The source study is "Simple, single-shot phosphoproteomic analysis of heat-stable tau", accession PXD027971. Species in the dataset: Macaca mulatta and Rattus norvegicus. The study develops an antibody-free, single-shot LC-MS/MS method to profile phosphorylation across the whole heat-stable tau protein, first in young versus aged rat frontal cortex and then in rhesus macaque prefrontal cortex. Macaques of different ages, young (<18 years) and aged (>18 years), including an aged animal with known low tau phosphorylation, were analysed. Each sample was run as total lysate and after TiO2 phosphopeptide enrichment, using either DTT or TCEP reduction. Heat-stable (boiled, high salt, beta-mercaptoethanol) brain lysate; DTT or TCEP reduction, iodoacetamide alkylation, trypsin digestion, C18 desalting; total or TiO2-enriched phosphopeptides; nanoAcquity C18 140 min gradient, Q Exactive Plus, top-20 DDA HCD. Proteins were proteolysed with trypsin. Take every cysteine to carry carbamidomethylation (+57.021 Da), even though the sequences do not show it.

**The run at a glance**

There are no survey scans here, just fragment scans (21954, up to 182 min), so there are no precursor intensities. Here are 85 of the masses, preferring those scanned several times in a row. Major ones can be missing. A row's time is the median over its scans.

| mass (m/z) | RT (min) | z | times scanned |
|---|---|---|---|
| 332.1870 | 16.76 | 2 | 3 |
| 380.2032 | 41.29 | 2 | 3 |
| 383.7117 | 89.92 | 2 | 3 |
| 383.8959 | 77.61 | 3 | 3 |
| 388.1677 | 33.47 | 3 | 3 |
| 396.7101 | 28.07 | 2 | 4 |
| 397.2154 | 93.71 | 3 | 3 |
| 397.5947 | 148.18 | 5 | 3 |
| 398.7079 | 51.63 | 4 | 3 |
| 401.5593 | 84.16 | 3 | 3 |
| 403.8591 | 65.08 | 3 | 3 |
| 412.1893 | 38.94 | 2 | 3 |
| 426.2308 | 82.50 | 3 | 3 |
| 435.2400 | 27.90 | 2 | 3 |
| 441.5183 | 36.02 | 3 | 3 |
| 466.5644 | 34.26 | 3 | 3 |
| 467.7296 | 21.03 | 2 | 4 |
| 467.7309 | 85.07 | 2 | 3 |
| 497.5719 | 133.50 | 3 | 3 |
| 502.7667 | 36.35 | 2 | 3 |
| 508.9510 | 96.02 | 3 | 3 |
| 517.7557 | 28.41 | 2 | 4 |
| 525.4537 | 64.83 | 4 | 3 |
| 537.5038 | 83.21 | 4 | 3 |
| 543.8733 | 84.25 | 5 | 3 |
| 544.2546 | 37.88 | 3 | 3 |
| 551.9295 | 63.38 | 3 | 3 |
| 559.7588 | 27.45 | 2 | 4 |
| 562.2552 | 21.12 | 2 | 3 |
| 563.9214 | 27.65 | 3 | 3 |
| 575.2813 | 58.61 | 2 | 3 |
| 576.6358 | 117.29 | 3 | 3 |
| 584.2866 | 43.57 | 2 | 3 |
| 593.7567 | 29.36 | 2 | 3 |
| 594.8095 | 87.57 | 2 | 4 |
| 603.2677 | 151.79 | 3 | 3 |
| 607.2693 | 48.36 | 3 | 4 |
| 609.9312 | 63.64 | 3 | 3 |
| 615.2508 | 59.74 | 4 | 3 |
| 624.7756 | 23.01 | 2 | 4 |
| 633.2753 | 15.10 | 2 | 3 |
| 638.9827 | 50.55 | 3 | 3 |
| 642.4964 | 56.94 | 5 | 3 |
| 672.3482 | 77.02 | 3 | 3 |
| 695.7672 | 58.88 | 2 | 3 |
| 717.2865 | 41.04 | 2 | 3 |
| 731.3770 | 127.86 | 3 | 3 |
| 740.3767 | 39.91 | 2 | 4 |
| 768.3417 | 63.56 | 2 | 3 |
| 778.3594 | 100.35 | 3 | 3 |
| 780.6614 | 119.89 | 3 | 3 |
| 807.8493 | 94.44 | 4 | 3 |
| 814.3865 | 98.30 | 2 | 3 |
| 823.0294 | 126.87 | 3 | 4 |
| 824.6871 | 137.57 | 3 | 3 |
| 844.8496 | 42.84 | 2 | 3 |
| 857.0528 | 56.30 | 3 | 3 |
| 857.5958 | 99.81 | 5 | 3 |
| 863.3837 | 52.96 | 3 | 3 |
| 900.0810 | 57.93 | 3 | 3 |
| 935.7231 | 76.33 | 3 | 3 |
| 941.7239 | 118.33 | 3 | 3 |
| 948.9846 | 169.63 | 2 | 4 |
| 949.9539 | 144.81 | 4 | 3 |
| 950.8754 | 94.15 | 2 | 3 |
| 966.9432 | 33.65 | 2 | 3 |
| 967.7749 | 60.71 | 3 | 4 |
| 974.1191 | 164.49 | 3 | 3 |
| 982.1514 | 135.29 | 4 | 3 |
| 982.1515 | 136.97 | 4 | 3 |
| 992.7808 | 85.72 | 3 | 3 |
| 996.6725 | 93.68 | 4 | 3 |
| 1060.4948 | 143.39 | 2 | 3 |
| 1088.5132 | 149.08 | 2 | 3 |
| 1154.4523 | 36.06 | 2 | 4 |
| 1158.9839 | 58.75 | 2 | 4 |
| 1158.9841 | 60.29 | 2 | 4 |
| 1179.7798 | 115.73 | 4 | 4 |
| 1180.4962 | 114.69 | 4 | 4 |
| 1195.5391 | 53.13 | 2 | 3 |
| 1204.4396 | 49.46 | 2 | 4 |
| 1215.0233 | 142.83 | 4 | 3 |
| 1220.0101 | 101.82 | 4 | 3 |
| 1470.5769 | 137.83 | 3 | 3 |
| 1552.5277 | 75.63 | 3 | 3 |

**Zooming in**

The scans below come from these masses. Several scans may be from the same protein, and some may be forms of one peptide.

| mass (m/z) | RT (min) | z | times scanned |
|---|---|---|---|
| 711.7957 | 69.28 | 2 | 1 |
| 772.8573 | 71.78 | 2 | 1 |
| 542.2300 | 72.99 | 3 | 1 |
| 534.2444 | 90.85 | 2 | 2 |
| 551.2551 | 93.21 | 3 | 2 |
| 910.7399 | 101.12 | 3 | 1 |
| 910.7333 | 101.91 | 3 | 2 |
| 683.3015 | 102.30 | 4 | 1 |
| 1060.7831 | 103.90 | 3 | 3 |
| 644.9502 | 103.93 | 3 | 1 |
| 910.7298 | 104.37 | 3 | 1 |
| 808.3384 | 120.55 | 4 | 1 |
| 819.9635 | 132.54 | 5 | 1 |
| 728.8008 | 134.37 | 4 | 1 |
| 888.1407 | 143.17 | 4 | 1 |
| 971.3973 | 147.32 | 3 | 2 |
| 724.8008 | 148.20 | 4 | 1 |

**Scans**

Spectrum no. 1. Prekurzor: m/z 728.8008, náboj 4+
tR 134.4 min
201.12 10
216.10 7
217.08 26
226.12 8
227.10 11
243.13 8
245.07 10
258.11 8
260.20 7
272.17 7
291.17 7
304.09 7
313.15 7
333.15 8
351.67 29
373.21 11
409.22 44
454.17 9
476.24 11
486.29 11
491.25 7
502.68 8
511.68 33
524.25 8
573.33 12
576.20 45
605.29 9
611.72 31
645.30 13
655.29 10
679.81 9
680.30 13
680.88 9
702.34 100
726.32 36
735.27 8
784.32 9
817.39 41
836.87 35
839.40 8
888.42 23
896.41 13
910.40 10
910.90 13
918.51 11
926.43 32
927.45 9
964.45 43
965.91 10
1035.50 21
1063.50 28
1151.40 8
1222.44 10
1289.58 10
Labelled peaks: 409.22 y3 +FSR | 524.25 y4 +D | 655.29 y5 +M | 726.32 y6 +A | 839.40 y7 +L | 926.43 y8 +S | 1063.50 y9 +H | 1289.58 y11 +PE | 645.30 y11 2+ | 217.08 b2 +SE | 679.81 y12-H3PO4 2+ | 784.32 y13-H2O 2+ | 836.87 y15-H3PO4 2+ | 910.40 y16-H3PO4 2+ | 735.27 b7-H2O | 333.15 FGQ internal | 910.90 y16-H3PO4 2+ 13C
Candidate: SEQSSM[Oxidation]SIEFGQES[Phospho]PEHSLAMDFSR, almost certain
Source protein: Microtubule-associated protein 1B (EGK_16567, G7MU92)

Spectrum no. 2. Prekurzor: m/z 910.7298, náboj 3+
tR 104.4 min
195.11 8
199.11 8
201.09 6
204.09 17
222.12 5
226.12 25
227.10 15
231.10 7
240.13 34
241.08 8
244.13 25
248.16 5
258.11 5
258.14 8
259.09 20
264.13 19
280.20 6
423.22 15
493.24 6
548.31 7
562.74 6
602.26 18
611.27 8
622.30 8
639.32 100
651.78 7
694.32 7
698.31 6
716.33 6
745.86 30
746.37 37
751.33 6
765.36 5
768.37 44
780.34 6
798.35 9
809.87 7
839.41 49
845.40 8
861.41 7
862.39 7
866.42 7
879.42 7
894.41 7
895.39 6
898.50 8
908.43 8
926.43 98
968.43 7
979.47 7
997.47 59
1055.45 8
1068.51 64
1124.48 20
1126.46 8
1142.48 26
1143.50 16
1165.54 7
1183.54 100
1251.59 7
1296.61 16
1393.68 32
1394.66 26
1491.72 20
Labelled peaks: 639.32 y5 | 768.37 y6 +E | 839.41 y7 +A | 926.43 y8 +S | 997.47 y9 +A | 1068.51 y10 +A | 1183.54 y11 +D | 1296.61 y12 +I | 1393.68 y13 +P | 745.86 y14 2+ +P | 258.14 b2 +EK | 798.35 b7 | 622.30 y5-NH3 | 751.33 y6-NH3 | 908.43 y8-H2O | 979.47 y9-H2O | 1165.54 y11-H2O | 240.13 b2-H2O | 780.34 b7-H2O | 968.43 b9-H2O | 1055.45 b10-H2O | 1142.48 b11-H3PO4 | 195.11 PP internal | 199.11 EP-CO internal | 201.09 AE internal | 226.12 TAA-H2O internal | 227.10 EP internal | 244.13 TAA internal | 258.11 DAA internal | 423.22 PPID internal | 746.37 y14 2+ 13C
Candidate: EKTAACHTSSS[Phospho]PPIDAASAEPYGFR, about even or EKTAACHTSS[Phospho]SPPIDAASAEPYGFR, less likely or EKTAACHTS[Phospho]SSPPIDAASAEPYGFR, less likely or EKTAACHT[Phospho]SSSPPIDAASAEPYGFR, less likely
Source protein: Microtubule-associated protein 1B (EGK_16567, G7MU92)

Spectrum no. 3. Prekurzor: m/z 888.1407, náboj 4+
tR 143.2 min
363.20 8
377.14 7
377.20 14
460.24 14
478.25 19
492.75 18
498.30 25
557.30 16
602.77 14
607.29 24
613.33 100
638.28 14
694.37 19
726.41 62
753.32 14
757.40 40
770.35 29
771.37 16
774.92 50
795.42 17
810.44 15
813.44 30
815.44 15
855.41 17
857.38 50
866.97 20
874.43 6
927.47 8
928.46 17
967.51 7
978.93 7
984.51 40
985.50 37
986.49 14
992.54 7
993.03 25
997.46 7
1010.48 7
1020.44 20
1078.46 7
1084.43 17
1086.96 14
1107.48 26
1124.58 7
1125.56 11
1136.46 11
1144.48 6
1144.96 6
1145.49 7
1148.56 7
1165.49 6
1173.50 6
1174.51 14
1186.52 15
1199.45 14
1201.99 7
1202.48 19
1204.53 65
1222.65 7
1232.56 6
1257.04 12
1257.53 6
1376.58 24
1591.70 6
Labelled peaks: 377.20 y3 +TEK | 478.25 y4 +T | 607.29 y5 +E | 770.35 y6 +Y | 857.38 y7 +S | 1020.44 y8 +Y | 1107.48 y9 +S | 1204.53 y10 +P | 602.77 y10 2+ | 1376.58 y12 +GD | 978.93 y18 2+ | 1086.96 y20 2+ +SE | 1144.48 y21 2+ +D | 1201.99 y22 2+ +D | 498.30 b4 | 613.33 b5 +D | 726.41 b6 +I | 813.44 b7 +S | 927.47 b8 +N | 984.51 b9 +G | 492.75 b9 2+ | 1173.50 b22 2+ | 460.24 y4-H2O | 753.32 y6-NH3 | 1186.52 y10-H2O | 795.42 b7-H2O | 1078.46 b20-H2O 2+ | 1257.04 b24-NH3 2+ | 1202.48 y22 2+ 13C
Candidate: RLLDDISNGYDDSEDGGHTLGDPSYSYETTEK, almost certain
Source protein: Microtubule-associated protein 1B (EGK_16567, G7MU92)

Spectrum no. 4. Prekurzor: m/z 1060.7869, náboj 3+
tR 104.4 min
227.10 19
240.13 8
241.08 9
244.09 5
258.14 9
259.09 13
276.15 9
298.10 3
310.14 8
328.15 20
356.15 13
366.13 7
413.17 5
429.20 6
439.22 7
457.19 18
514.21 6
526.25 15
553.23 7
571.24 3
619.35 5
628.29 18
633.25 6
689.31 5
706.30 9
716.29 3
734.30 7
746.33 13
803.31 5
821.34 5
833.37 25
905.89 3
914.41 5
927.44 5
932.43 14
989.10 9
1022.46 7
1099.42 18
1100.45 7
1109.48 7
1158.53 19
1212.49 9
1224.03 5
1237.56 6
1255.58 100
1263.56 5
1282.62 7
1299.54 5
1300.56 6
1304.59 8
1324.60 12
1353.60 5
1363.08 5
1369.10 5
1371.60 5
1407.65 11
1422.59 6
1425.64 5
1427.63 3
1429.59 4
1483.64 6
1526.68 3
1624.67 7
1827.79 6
Labelled peaks: 276.15 y2 +EK | 439.22 y3 +Y | 526.25 y4 +S | 689.31 y5 +Y | 746.33 y6 +G | 833.37 y7 +S | 932.43 y8 +V | 1158.53 y10 +PE | 1255.58 y11 +P | 628.29 y11 2+ | 1422.59 y12 +S[Phospho] | 1624.67 y14 +TT | 1224.03 y21 2+ | 328.15 b3 +TPE | 457.19 b4 +E | 514.21 b5 +G | 571.24 b6 +G | 734.30 b7 +Y | 821.34 b8 +S | 1099.42 b10 +YD | 1212.49 b11 +I | 1299.54 b12 +S | 258.14 y2-H2O | 914.41 y8-H2O | 1237.56 y11-H2O | 1324.60 y12-H3PO4 | 1425.64 y13-H3PO4 | 1526.68 y14-H3PO4 | 310.14 b3-H2O | 553.23 b6-H2O | 716.29 b7-H2O | 803.31 b8-H2O | 1827.79 b17-H3PO4 | 429.20 a4 | 706.30 a7 | 227.10 PE internal | 241.08 EE-H2O internal | 244.09 EGG internal | 259.09 EE internal | 356.15 PEE internal | 413.17 PEEG internal | 633.25 PEEGGY internal
Candidate: TPEEGGYSYDISEKTTS[Phospho]PPEVSGYSYEK, highly likely
Source protein: Microtubule-associated protein 1B (EGK_16567, G7MU92)

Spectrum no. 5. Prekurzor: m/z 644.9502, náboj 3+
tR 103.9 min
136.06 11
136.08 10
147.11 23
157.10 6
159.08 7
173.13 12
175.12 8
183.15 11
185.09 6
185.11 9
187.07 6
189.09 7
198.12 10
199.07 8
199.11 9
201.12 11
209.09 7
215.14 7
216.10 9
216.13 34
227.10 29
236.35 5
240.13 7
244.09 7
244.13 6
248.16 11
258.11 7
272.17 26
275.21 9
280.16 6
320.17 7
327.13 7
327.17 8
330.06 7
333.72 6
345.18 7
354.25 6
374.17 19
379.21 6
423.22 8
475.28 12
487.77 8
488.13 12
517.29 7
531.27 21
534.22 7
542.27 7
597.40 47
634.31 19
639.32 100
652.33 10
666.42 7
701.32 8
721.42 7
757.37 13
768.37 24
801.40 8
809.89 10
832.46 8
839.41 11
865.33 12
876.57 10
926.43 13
Labelled peaks: 175.12 y1 +R | 379.21 y3 +GF | 542.27 y4 +Y | 639.32 y5 +P | 320.17 y5 2+ | 768.37 y6 +E | 839.41 y7 +A | 926.43 y8 +S | 189.09 b2 +TS | 865.33 b8 | 258.11 b3-H2O | 652.33 b7-H3PO4 | 423.22 PPID internal | 136.08 Imm-Y
Candidate: TSSS[Phospho]PPIDAASAEPYGFR, more likely than not or TSS[Phospho]SPPIDAASAEPYGFR, less likely
Source protein: Microtubule-associated protein 1B (EGK_16567, G7MU92)

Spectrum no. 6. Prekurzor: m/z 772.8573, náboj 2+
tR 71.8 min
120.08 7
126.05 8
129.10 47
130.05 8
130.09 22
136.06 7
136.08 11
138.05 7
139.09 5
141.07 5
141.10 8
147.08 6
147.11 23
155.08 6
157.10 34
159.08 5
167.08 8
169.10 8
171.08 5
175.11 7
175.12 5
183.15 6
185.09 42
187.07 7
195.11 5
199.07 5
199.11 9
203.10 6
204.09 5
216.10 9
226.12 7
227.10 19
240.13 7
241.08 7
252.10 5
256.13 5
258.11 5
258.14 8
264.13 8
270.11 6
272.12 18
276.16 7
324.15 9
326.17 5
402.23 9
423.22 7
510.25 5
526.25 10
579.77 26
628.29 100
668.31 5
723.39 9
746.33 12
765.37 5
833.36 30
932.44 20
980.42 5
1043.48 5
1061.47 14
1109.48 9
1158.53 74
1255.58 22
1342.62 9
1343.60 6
Compared with scan 4, this peptide measures about 1635.64 Da lighter. The peaks in common include scan 4's y2, y4, y6, y7, y8, y10, y11 and y11 2+.
Labelled peaks: 147.11 y1 +K | 276.16 y2 +E | 526.25 y4 +SY | 746.33 y6 +GY | 833.36 y7 +S | 932.44 y8 +V | 1061.47 y9 +E | 1158.53 y10 +P | 579.77 y10 2+ | 1255.58 y11 +P | 628.29 y11 2+ | 1342.62 y12 +S | 203.10 b2 +TT | 129.10 y1-H2O | 130.09 y1-NH3 | 258.14 y2-H2O | 185.09 b2-H2O | 272.12 b3-H2O | 175.11 a2 | 195.11 PP internal | 199.11 PE-CO internal | 227.10 PE internal | 324.15 PPE internal | 326.17 PEV internal | 423.22 PPEV internal | 510.25 PPEVS internal | 136.08 Imm-Y
Candidate: TTSPPEVSGYSYEK, almost certain
Source protein: Microtubule-associated protein 1B (EGK_16567, G7MU92)

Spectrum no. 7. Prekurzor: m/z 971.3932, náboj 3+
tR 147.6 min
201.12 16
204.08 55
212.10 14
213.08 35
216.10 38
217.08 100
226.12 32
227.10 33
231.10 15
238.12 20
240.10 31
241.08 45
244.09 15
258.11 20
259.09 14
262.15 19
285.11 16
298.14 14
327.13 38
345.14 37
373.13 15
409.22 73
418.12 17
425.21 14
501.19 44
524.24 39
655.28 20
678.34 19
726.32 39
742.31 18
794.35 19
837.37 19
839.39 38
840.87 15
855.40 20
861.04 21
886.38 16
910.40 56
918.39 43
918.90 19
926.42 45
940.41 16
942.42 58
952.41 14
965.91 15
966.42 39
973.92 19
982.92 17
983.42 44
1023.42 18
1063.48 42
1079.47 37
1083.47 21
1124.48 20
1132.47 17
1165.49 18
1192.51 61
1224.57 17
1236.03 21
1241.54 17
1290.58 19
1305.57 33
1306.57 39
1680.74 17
Same neutral mass as scan 1, at another charge, but 13 min later. A modification may sit on another residue here, which would move the fragments between the two sites. Shared peaks include scan 1's b2, y3 and y4.
Labelled peaks: 262.15 y2 +SR | 409.22 y3 +F | 524.24 y4 +D | 742.31 y6 +AM[Oxidation] | 855.40 y7 +L | 942.42 y8 +S | 1079.47 y9 +H | 1305.57 y11 +PE | 217.08 b2 +SE | 345.14 b3 +Q | 837.37 y7-H2O | 918.39 y16-H3PO4 2+ | 982.92 y17-H3PO4 2+ | 327.13 b3-H2O | 501.19 b5-H2O | 1306.57 y11 13C
Candidate: SEQSSMSIEFGQES[Phospho]PEHSLAM[Oxidation]DFSR, almost certain
Source protein: Microtubule-associated protein 1B (EGK_16567, G7MU92)

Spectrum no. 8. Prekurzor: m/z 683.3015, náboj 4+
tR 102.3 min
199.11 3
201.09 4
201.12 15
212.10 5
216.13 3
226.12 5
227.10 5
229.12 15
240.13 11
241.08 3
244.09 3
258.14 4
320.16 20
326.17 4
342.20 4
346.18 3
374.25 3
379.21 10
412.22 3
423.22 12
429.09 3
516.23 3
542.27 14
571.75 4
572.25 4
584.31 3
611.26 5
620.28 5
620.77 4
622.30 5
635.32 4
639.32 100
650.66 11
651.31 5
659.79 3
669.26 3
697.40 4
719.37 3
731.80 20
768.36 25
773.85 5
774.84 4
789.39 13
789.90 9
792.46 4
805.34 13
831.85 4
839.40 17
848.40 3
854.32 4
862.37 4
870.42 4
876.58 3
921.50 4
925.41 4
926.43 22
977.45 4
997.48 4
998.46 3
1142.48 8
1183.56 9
Labelled peaks: 379.21 y3 +GFR | 542.27 y4 +Y | 639.32 y5 +P | 320.16 y5 2+ | 768.36 y6 +E | 839.40 y7 +A | 926.43 y8 +S | 997.48 y9 +A | 789.39 y15 2+ | 258.14 b2 +EK | 669.26 b12 2+ | 831.85 b15 2+ +PID | 622.30 y5-NH3 | 240.13 b2-H2O | 412.22 b4-H2O | 1142.48 b11-H3PO4 | 571.75 b11-H3PO4 2+ | 620.28 b12-H3PO4 2+ | 199.11 EP-CO internal | 201.09 AE internal | 201.12 ID-CO internal | 227.10 EP internal | 229.12 ID internal | 326.17 PID internal | 423.22 PPID internal | 572.25 b11-H3PO4 2+ 13C
Candidate: EKTAACHTS[Phospho]SSPPIDAASAEPYGFR, less likely or EKTAACHTSS[Phospho]SPPIDAASAEPYGFR, less likely or EKTAACHTSSS[Phospho]PPIDAASAEPYGFR, less likely or EKTAACHT[Phospho]SSSPPIDAASAEPYGFR, less likely
Source protein: Microtubule-associated protein 1B (EGK_16567, G7MU92), if the peptide is right

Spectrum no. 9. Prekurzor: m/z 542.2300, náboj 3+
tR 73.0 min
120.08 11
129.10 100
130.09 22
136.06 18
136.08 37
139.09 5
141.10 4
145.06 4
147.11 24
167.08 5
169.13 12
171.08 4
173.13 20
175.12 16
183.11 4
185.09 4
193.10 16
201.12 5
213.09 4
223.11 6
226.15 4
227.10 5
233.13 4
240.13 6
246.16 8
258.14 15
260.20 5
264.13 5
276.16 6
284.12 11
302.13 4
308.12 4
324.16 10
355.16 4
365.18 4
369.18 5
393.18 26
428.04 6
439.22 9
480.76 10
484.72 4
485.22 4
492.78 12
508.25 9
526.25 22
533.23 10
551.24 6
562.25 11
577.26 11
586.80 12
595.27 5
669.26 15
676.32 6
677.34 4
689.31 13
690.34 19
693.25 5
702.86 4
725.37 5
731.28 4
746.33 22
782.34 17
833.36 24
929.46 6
Labelled peaks: 147.11 y1 +K | 276.16 y2 +E | 439.22 y3 +Y | 526.25 y4 +S | 689.31 y5 +Y | 746.33 y6 +G | 833.36 y7 +S | 693.25 b6 | 129.10 y1-H2O | 130.09 y1-NH3 | 258.14 y2-H2O | 185.09 b2-H2O | 369.18 b4-H3PO4 | 595.27 b6-H3PO4 | 308.12 SGY internal | 324.16 PPE internal | 136.08 Imm-Y
Candidate: TTS[Phospho]PPEVSGYSYEK, about even or T[Phospho]TSPPEVSGYSYEK, less likely or TT[Phospho]SPPEVSGYSYEK, less likely
Source protein: Microtubule-associated protein 1B (EGK_16567, G7MU92)

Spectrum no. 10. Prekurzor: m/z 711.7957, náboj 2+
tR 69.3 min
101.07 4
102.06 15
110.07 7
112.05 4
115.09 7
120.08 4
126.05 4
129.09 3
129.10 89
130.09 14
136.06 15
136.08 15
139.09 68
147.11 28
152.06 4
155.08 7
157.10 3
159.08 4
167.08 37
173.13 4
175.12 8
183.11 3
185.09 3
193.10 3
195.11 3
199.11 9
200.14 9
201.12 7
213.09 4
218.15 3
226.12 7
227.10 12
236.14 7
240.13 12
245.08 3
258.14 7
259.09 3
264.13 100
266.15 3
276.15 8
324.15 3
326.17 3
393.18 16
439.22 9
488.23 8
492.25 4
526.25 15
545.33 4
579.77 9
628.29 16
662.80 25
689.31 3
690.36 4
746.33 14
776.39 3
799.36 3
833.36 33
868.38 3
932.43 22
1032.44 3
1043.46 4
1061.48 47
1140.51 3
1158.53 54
Relative to scan 4, this peptide measures about 1757.76 Da lighter. Recurring here: that scan's y3, y4, y5, y6, y7, y8, y10 and y11 2+.
Labelled peaks: 147.11 y1 +K | 276.15 y2 +E | 439.22 y3 +Y | 526.25 y4 +S | 689.31 y5 +Y | 746.33 y6 +G | 833.36 y7 +S | 932.43 y8 +V | 1061.48 y9 +E | 1158.53 y10 +P | 579.77 y10 2+ | 628.29 y11 2+ +P | 129.10 y1-H2O | 130.09 y1-NH3 | 258.14 y2-H2O | 1043.46 y9-H2O | 1140.51 y10-H2O | 167.08 b2-H3PO4 | 264.13 b3-H3PO4 | 393.18 b4-H3PO4 | 492.25 b5-H3PO4 | 799.36 b8-H3PO4 | 662.80 prec-H3PO4 2+ | 195.11 PP internal | 199.11 PE-CO internal | 227.10 PE internal | 324.15 PPE internal | 326.17 PEV internal | 102.06 Imm-E | 136.08 Imm-Y
Candidate: S[Phospho]PPEVSGYSYEK, almost certain
Source protein: Microtubule-associated protein 1B (EGK_16567, G7MU92)

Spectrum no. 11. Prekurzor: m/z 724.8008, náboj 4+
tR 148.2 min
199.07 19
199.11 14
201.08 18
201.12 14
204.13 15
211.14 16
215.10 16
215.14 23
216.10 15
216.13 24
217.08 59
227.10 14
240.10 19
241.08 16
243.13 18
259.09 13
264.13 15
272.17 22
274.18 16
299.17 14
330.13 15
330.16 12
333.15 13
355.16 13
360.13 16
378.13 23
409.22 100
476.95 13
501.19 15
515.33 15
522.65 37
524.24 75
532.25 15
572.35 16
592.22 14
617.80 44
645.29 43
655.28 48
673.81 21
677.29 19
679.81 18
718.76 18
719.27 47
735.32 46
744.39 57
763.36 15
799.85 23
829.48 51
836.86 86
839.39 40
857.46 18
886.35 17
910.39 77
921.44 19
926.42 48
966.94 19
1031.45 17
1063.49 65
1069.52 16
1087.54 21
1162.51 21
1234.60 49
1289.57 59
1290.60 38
Compared with scan 7, the neutral mass is about 15.98 Da lighter. Shared peaks include that scan's b2, y3 and y4. Shifted by that mass: scan 7's y8 to 926.42, y9 to 1063.49, y11 to 1289.57.
Labelled peaks: 409.22 y3 +FSR | 524.24 y4 +D | 655.28 y5 +M | 839.39 y7 +LA | 926.42 y8 +S | 1063.49 y9 +H | 532.25 y9 2+ | 1289.57 y11 +PE | 645.29 y11 2+ | 217.08 b2 +SE | 679.81 y12-H3PO4 2+ | 836.86 y15-H3PO4 2+ | 910.39 y16-H3PO4 2+ | 1031.45 y18-H3PO4 2+ | 199.07 b2-H2O | 501.19 b5-H2O | 719.27 b7-H2O | 199.11 PE-CO internal | 201.12 SI internal | 215.14 IE-CO internal | 227.10 PE internal | 243.13 IE internal | 330.16 SIE internal | 333.15 FGQ internal
Candidate: SEQSSMSIEFGQES[Phospho]PEHSLAMDFSR, almost certain
Source protein: Microtubule-associated protein 1B (EGK_16567, G7MU92)

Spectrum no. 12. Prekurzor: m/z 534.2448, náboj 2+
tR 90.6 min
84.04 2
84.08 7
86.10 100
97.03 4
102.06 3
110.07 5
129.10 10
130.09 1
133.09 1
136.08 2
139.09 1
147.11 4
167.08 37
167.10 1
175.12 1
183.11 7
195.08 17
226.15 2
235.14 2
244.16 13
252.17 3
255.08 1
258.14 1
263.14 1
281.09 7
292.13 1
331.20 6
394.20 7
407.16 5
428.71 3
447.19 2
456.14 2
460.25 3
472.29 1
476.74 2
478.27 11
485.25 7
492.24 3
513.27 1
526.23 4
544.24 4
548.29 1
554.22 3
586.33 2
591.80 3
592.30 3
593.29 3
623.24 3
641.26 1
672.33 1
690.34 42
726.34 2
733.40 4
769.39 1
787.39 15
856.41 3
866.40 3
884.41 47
Labelled peaks: 147.11 y1 +K | 244.16 y2 +P | 331.20 y3 +S | 478.27 y4 +F | 593.29 y5 +D | 690.34 y6 +P | 787.39 y7 +P | 394.20 y7 2+ | 281.09 b2 +IS[Phospho] | 129.10 y1-H2O | 130.09 y1-NH3 | 226.15 y2-H2O | 460.25 y4-H2O | 672.33 y6-H2O | 769.39 y7-H2O | 856.41 y8-H3PO4 | 428.71 y8-H3PO4 2+ | 183.11 b2-H3PO4 | 492.24 b5-H3PO4 | 726.34 b7-H3PO4 | 485.25 prec-H3PO4 2+ | 447.19 PDFS internal | 544.24 PPDFS internal | 84.08 Imm-K-NH3 | 86.10 Imm-L/I
Candidate: IS[Phospho]PPDFSPK, almost certain
Source protein: Microtubule-associated protein 1B (EGK_16567, G7MU92)

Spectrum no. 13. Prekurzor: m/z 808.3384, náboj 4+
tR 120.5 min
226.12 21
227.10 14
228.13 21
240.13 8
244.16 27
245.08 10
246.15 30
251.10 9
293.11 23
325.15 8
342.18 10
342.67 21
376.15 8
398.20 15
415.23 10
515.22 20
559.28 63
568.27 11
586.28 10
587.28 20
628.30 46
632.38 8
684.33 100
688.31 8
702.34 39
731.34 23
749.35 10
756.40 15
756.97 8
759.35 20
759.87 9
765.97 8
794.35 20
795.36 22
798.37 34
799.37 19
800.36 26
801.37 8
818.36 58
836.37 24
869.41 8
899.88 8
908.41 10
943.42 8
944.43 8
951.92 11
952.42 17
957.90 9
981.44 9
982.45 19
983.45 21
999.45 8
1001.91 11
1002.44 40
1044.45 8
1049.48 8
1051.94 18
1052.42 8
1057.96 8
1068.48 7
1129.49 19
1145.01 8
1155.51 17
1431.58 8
Labelled peaks: 246.15 y2 +AR | 559.28 y5 +PSE | 957.90 y15 2+ | 1051.94 y17 2+ +TS | 398.20 b4 | 586.28 b6 +ST | 749.35 b7 +Y | 836.37 b8 +S | 999.45 b9 +Y | 1431.58 b13 | 628.30 y6-H3PO4 | 756.40 y7-H3PO4 | 952.42 y16-H3PO4 2+ | 568.27 b6-H2O | 731.34 b7-H2O | 818.36 b8-H2O | 981.44 b9-H2O
Candidate: TPQASTYSYETSDLCY[Phospho]TAEKKS[Phospho]PSEAR, about even or TPQASTYSYETSDLCYT[Phospho]AEKKS[Phospho]PSEAR, less likely
Source protein: Microtubule-associated protein 1B (EGK_16567, G7MU92)

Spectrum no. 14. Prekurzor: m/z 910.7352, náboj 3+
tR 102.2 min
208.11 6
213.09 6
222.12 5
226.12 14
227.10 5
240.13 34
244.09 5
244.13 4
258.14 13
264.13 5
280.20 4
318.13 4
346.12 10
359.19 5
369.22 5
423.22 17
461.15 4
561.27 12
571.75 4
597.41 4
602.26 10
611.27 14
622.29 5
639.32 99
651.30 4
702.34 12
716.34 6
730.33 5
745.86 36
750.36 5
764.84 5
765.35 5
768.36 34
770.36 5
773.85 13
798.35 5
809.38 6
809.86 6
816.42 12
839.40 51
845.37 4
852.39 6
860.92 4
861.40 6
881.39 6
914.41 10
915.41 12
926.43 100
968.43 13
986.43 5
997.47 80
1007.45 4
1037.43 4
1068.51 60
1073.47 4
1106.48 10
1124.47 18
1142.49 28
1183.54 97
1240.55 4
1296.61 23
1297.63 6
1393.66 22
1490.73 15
Labelled peaks: 639.32 y5 | 768.36 y6 +E | 839.40 y7 +A | 926.43 y8 +S | 997.47 y9 +A | 1068.51 y10 +A | 1183.54 y11 +D | 1296.61 y12 +I | 1393.66 y13 +P | 1490.73 y14 +P | 745.86 y14 2+ | 258.14 b2 +EK | 359.19 b3 +T | 798.35 b7 | 986.43 b9 +TS | 1073.47 b10 +S | 622.29 y5-NH3 | 750.36 y6-H2O | 240.13 b2-H2O | 881.39 b8-H2O | 968.43 b9-H2O | 1142.49 b11-H3PO4 | 571.75 b11-H3PO4 2+ | 1037.43 b20-H2O 2+ | 770.36 a7 | 226.12 TAA-H2O internal | 227.10 EP internal | 244.13 TAA internal | 423.22 PPID internal
Candidate: EKTAACHTSSS[Phospho]PPIDAASAEPYGFR, more likely than not or EKTAACHTSS[Phospho]SPPIDAASAEPYGFR, less likely
Source protein: Microtubule-associated protein 1B (EGK_16567, G7MU92)

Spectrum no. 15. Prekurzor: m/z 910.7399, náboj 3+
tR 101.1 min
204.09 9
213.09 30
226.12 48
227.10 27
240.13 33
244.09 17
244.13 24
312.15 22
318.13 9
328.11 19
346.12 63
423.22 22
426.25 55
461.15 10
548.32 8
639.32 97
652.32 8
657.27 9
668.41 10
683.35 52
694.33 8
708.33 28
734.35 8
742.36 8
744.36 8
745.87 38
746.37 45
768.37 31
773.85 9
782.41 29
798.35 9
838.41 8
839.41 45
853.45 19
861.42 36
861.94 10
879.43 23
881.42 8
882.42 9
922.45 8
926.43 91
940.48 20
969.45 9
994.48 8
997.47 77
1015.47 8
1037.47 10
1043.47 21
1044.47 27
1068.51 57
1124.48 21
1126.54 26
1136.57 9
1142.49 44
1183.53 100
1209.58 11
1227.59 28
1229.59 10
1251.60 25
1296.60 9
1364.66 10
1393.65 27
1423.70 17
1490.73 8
Labelled peaks: 639.32 y5 | 768.37 y6 +E | 839.41 y7 +A | 926.43 y8 +S | 997.47 y9 +A | 1068.51 y10 +A | 1183.53 y11 +D | 1296.60 y12 +I | 1393.65 y13 +P | 1490.73 y14 +P | 745.87 y14 2+ | 798.35 b7 | 240.13 b2-H2O | 1142.49 b11-H3PO4 | 226.12 TAA-H2O internal | 227.10 EP internal | 244.13 TAA internal | 423.22 PPID internal
Candidate: EKTAACHTSSS[Phospho]PPIDAASAEPYGFR, about even or EKTAACHTS[Phospho]SSPPIDAASAEPYGFR, less likely or EKT[Phospho]AACHTSSSPPIDAASAEPYGFR, less likely or EKTAACHTSS[Phospho]SPPIDAASAEPYGFR, less likely
Source protein: Microtubule-associated protein 1B (EGK_16567, G7MU92), if the peptide is right

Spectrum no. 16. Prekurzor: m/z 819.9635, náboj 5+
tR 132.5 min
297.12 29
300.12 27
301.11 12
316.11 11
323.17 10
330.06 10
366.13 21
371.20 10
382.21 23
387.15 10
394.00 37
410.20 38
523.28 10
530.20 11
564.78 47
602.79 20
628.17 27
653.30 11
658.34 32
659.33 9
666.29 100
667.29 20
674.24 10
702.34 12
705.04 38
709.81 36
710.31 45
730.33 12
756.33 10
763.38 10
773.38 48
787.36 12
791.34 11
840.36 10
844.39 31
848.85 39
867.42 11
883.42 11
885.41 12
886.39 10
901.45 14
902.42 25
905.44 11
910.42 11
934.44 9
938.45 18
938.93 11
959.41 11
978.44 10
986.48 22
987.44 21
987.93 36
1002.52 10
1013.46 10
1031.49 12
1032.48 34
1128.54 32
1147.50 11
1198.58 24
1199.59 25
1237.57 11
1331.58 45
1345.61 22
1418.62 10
Labelled peaks: 371.20 y3 +SHK | 658.34 y6 +SSL | 773.38 y7 +D | 901.45 y8 +Q | 1032.48 y9 +M | 1147.50 y10 +D | 1331.58 y12 +PS | 666.29 y12 2+ | 1418.62 y13 +S | 709.81 y13 2+ | 791.34 y14 2+ +Y | 848.85 y15 2+ +D | 628.17 b5 | 730.33 b14 2+ | 987.44 b19 2+ | 883.42 y8-H2O | 840.36 y15-NH3 2+ | 530.20 b5-H3PO4 | 938.45 b19-H3PO4 2+ | 978.44 b19-H2O 2+ | 300.12 PSD internal | 301.11 ENG internal | 387.15 SPSD internal | 674.24 PSDMQD internal | 710.31 y13 2+ 13C
Candidate: [Gln->pyro-Glu]-QS[Phospho]PDHPTVGAGVLHITENGPTEVDYSPSDMQDSSLSHK, highly likely
Source protein: Microtubule-associated protein 1B (EGK_16567, G7MU92)

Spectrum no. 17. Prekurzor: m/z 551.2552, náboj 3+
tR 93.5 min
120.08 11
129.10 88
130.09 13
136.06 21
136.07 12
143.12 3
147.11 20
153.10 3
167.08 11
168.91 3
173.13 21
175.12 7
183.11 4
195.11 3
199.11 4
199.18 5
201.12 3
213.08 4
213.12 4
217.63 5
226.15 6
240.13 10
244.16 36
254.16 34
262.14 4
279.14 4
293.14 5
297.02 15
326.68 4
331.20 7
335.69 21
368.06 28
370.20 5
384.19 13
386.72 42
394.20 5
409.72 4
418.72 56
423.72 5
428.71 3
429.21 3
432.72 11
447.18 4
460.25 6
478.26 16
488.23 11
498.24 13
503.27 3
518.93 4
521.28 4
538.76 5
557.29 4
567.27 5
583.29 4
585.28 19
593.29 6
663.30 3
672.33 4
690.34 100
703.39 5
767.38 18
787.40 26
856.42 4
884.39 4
Compared with scan 12, this peptide measures about 584.27 Da heavier. Recurring here: scan 12's y1, y2, y3, y4, y5, y6, y7 and y7 2+.
Labelled peaks: 147.11 y1 +K | 244.16 y2 +P | 331.20 y3 +S | 478.26 y4 +F | 593.29 y5 +D | 690.34 y6 +P | 787.40 y7 +P | 394.20 y7 2+ | 254.16 b2 +PR | 498.24 b4 +PM[Oxidation] | 585.28 b5 +S | 293.14 b5 2+ | 129.10 y1-H2O | 130.09 y1-NH3 | 226.15 y2-H2O | 460.25 y4-H2O | 672.33 y6-H2O | 856.42 y8-H3PO4 | 428.71 y8-H3PO4 2+ | 521.28 b5-CH4SO | 567.27 b5-H2O | 767.38 b7-H3PO4 | 384.19 b7-H3PO4 2+ | 432.72 b8-H3PO4 2+ | 538.76 b10-H3PO4 2+ | 557.29 a5 | 173.13 SI-CO internal | 183.11 SI-H2O internal | 195.11 PP internal | 201.12 SI internal | 213.08 PD internal | 447.18 PDFS internal | 120.08 Imm-F | 429.21 y8-H3PO4 2+ 13C
Candidate: PRPM[Oxidation]SIS[Phospho]PPDFSPK, more likely than not or PRP[Oxidation]MSIS[Phospho]PPDFSPK, less likely
Source protein: Microtubule-associated protein 1B (EGK_16567, G7MU92)

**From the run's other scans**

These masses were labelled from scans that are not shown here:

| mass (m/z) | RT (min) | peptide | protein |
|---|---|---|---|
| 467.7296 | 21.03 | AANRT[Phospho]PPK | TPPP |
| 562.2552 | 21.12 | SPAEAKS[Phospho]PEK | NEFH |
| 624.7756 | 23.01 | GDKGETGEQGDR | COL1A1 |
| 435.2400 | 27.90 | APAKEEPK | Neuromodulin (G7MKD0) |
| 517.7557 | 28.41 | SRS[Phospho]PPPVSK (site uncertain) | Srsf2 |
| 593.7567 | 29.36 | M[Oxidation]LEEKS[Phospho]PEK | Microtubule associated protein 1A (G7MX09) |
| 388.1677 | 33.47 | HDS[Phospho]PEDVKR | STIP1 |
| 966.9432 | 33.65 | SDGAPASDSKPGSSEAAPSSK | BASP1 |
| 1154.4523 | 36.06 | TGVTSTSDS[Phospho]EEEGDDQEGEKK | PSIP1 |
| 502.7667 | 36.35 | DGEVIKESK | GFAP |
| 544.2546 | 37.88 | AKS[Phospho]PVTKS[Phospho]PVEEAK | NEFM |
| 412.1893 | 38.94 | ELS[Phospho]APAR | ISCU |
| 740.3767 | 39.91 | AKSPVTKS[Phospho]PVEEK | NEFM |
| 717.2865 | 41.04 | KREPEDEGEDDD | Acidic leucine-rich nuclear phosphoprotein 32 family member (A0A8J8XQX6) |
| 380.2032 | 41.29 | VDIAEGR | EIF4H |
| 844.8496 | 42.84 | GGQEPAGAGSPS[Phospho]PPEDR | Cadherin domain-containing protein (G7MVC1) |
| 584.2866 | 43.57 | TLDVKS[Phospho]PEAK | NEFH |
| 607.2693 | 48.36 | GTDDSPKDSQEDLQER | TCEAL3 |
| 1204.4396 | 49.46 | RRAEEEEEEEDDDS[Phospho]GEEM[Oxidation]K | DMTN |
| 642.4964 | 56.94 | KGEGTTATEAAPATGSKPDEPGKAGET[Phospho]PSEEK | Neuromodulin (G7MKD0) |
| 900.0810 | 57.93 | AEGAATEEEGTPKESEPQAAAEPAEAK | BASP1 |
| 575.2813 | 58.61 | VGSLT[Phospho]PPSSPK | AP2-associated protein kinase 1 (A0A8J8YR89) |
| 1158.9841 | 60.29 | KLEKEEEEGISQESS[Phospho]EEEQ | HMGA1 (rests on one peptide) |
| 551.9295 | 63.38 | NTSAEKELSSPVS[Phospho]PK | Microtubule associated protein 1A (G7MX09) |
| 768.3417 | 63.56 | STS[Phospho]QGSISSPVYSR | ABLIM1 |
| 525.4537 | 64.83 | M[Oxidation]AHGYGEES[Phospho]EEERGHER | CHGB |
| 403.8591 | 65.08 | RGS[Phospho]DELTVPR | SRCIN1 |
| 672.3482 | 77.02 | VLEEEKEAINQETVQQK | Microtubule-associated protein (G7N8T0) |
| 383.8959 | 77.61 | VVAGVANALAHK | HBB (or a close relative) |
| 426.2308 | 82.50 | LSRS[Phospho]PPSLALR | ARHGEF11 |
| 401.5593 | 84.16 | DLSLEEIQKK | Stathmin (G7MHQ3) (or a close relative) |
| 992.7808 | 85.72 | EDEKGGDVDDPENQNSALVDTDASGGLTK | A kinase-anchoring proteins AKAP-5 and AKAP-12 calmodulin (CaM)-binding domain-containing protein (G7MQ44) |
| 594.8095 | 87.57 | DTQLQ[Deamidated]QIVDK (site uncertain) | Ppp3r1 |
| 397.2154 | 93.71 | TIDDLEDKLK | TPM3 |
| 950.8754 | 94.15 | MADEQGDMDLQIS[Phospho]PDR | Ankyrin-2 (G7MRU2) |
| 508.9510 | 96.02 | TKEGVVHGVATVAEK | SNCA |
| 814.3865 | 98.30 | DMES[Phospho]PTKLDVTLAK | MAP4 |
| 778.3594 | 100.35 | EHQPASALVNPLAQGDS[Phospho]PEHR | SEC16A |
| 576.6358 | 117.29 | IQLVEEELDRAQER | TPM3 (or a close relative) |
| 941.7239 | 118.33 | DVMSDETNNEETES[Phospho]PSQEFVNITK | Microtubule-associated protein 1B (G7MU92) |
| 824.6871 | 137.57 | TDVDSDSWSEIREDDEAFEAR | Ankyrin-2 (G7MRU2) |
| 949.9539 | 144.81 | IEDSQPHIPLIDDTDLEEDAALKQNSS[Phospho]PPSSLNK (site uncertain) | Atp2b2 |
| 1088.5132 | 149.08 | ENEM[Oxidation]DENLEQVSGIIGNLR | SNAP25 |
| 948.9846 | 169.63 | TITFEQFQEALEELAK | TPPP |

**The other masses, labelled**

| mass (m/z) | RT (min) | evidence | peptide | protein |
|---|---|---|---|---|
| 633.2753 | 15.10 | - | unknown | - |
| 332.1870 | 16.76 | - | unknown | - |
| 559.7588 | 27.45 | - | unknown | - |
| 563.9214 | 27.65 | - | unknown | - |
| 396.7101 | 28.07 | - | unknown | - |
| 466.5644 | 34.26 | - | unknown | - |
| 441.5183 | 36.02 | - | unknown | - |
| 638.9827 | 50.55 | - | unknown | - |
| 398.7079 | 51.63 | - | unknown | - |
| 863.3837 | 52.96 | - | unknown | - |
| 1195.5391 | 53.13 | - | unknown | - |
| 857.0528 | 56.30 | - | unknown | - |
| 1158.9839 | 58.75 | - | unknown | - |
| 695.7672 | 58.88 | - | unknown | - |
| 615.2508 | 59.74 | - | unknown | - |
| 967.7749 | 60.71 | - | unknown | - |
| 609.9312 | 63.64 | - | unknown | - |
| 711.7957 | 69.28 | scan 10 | S[Phospho]PPEVSGYSYEK | Microtubule-associated protein 1B (G7MU92) |
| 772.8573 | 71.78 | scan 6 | TTSPPEVSGYSYEK | Microtubule-associated protein 1B (G7MU92) |
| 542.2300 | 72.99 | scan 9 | TTS[Phospho]PPEVSGYSYEK (site uncertain) | Microtubule-associated protein 1B (G7MU92) |
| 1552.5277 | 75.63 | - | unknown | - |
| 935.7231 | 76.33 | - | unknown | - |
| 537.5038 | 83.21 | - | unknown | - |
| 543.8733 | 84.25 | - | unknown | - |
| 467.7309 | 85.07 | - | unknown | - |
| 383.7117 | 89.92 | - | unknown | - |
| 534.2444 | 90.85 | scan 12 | IS[Phospho]PPDFSPK | Microtubule-associated protein 1B (G7MU92) |
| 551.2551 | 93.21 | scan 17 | PRPM[Oxidation]SIS[Phospho]PPDFSPK (site uncertain) | Microtubule-associated protein 1B (G7MU92) |
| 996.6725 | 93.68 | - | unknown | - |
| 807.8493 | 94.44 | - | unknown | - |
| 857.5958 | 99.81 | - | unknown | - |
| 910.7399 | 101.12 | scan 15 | EKTAACHTSSS[Phospho]PPIDAASAEPYGFR (only a guess) | Microtubule-associated protein 1B (G7MU92), if the peptide is right |
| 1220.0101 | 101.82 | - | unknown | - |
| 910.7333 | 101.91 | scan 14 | EKTAACHTSSS[Phospho]PPIDAASAEPYGFR (site uncertain) | Microtubule-associated protein 1B (G7MU92) |
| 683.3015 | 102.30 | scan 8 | EKTAACHTS[Phospho]SSPPIDAASAEPYGFR (only a guess) | Microtubule-associated protein 1B (G7MU92), if the peptide is right |
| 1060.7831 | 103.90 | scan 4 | TPEEGGYSYDISEKTTS[Phospho]PPEVSGYSYEK | Microtubule-associated protein 1B (G7MU92) |
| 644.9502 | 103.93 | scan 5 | TSSS[Phospho]PPIDAASAEPYGFR (site uncertain) | Microtubule-associated protein 1B (G7MU92) |
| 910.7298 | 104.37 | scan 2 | EKTAACHTSSS[Phospho]PPIDAASAEPYGFR (site uncertain) | Microtubule-associated protein 1B (G7MU92) |
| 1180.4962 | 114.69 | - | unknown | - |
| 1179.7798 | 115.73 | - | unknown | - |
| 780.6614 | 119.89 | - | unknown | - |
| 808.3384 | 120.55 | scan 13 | TPQASTYSYETSDLCY[Phospho]TAEKKS[Phospho]PSEAR (site uncertain) | Microtubule-associated protein 1B (G7MU92) |
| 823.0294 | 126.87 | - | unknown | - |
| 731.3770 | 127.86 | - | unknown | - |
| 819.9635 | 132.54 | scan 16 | [Gln->pyro-Glu]-QS[Phospho]PDHPTVGAGVLHITENGPTEVDYSPSDMQDSSLSHK | Microtubule-associated protein 1B (G7MU92) |
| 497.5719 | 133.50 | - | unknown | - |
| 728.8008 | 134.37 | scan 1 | SEQSSM[Oxidation]SIEFGQES[Phospho]PEHSLAMDFSR | Microtubule-associated protein 1B (G7MU92) |
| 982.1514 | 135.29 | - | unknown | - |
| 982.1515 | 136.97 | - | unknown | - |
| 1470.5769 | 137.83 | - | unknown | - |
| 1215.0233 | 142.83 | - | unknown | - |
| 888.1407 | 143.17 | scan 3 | RLLDDISNGYDDSEDGGHTLGDPSYSYETTEK | Microtubule-associated protein 1B (G7MU92) |
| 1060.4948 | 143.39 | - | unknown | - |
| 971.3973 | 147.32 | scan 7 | SEQSSMSIEFGQES[Phospho]PEHSLAM[Oxidation]DFSR | Microtubule-associated protein 1B (G7MU92) |
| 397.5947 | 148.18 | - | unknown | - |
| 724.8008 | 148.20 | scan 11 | SEQSSMSIEFGQES[Phospho]PEHSLAMDFSR | Microtubule-associated protein 1B (G7MU92) |
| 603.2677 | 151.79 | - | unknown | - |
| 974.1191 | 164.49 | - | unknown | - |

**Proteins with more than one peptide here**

- Scans 1, 2, 3, 4, 5, 6, 7, 9, 10, 11, 12, 13, 14, 16 and 17: 11 peptides of Microtubule-associated protein 1B (EGK_16567, G7MU92). These scans cover residues 1614-1627, 1640-1702, 1809-1833, 1949-1976, 1982-2013 and 2051-2077 of its 2468 residues. Scans 8 and 15 may belong here too.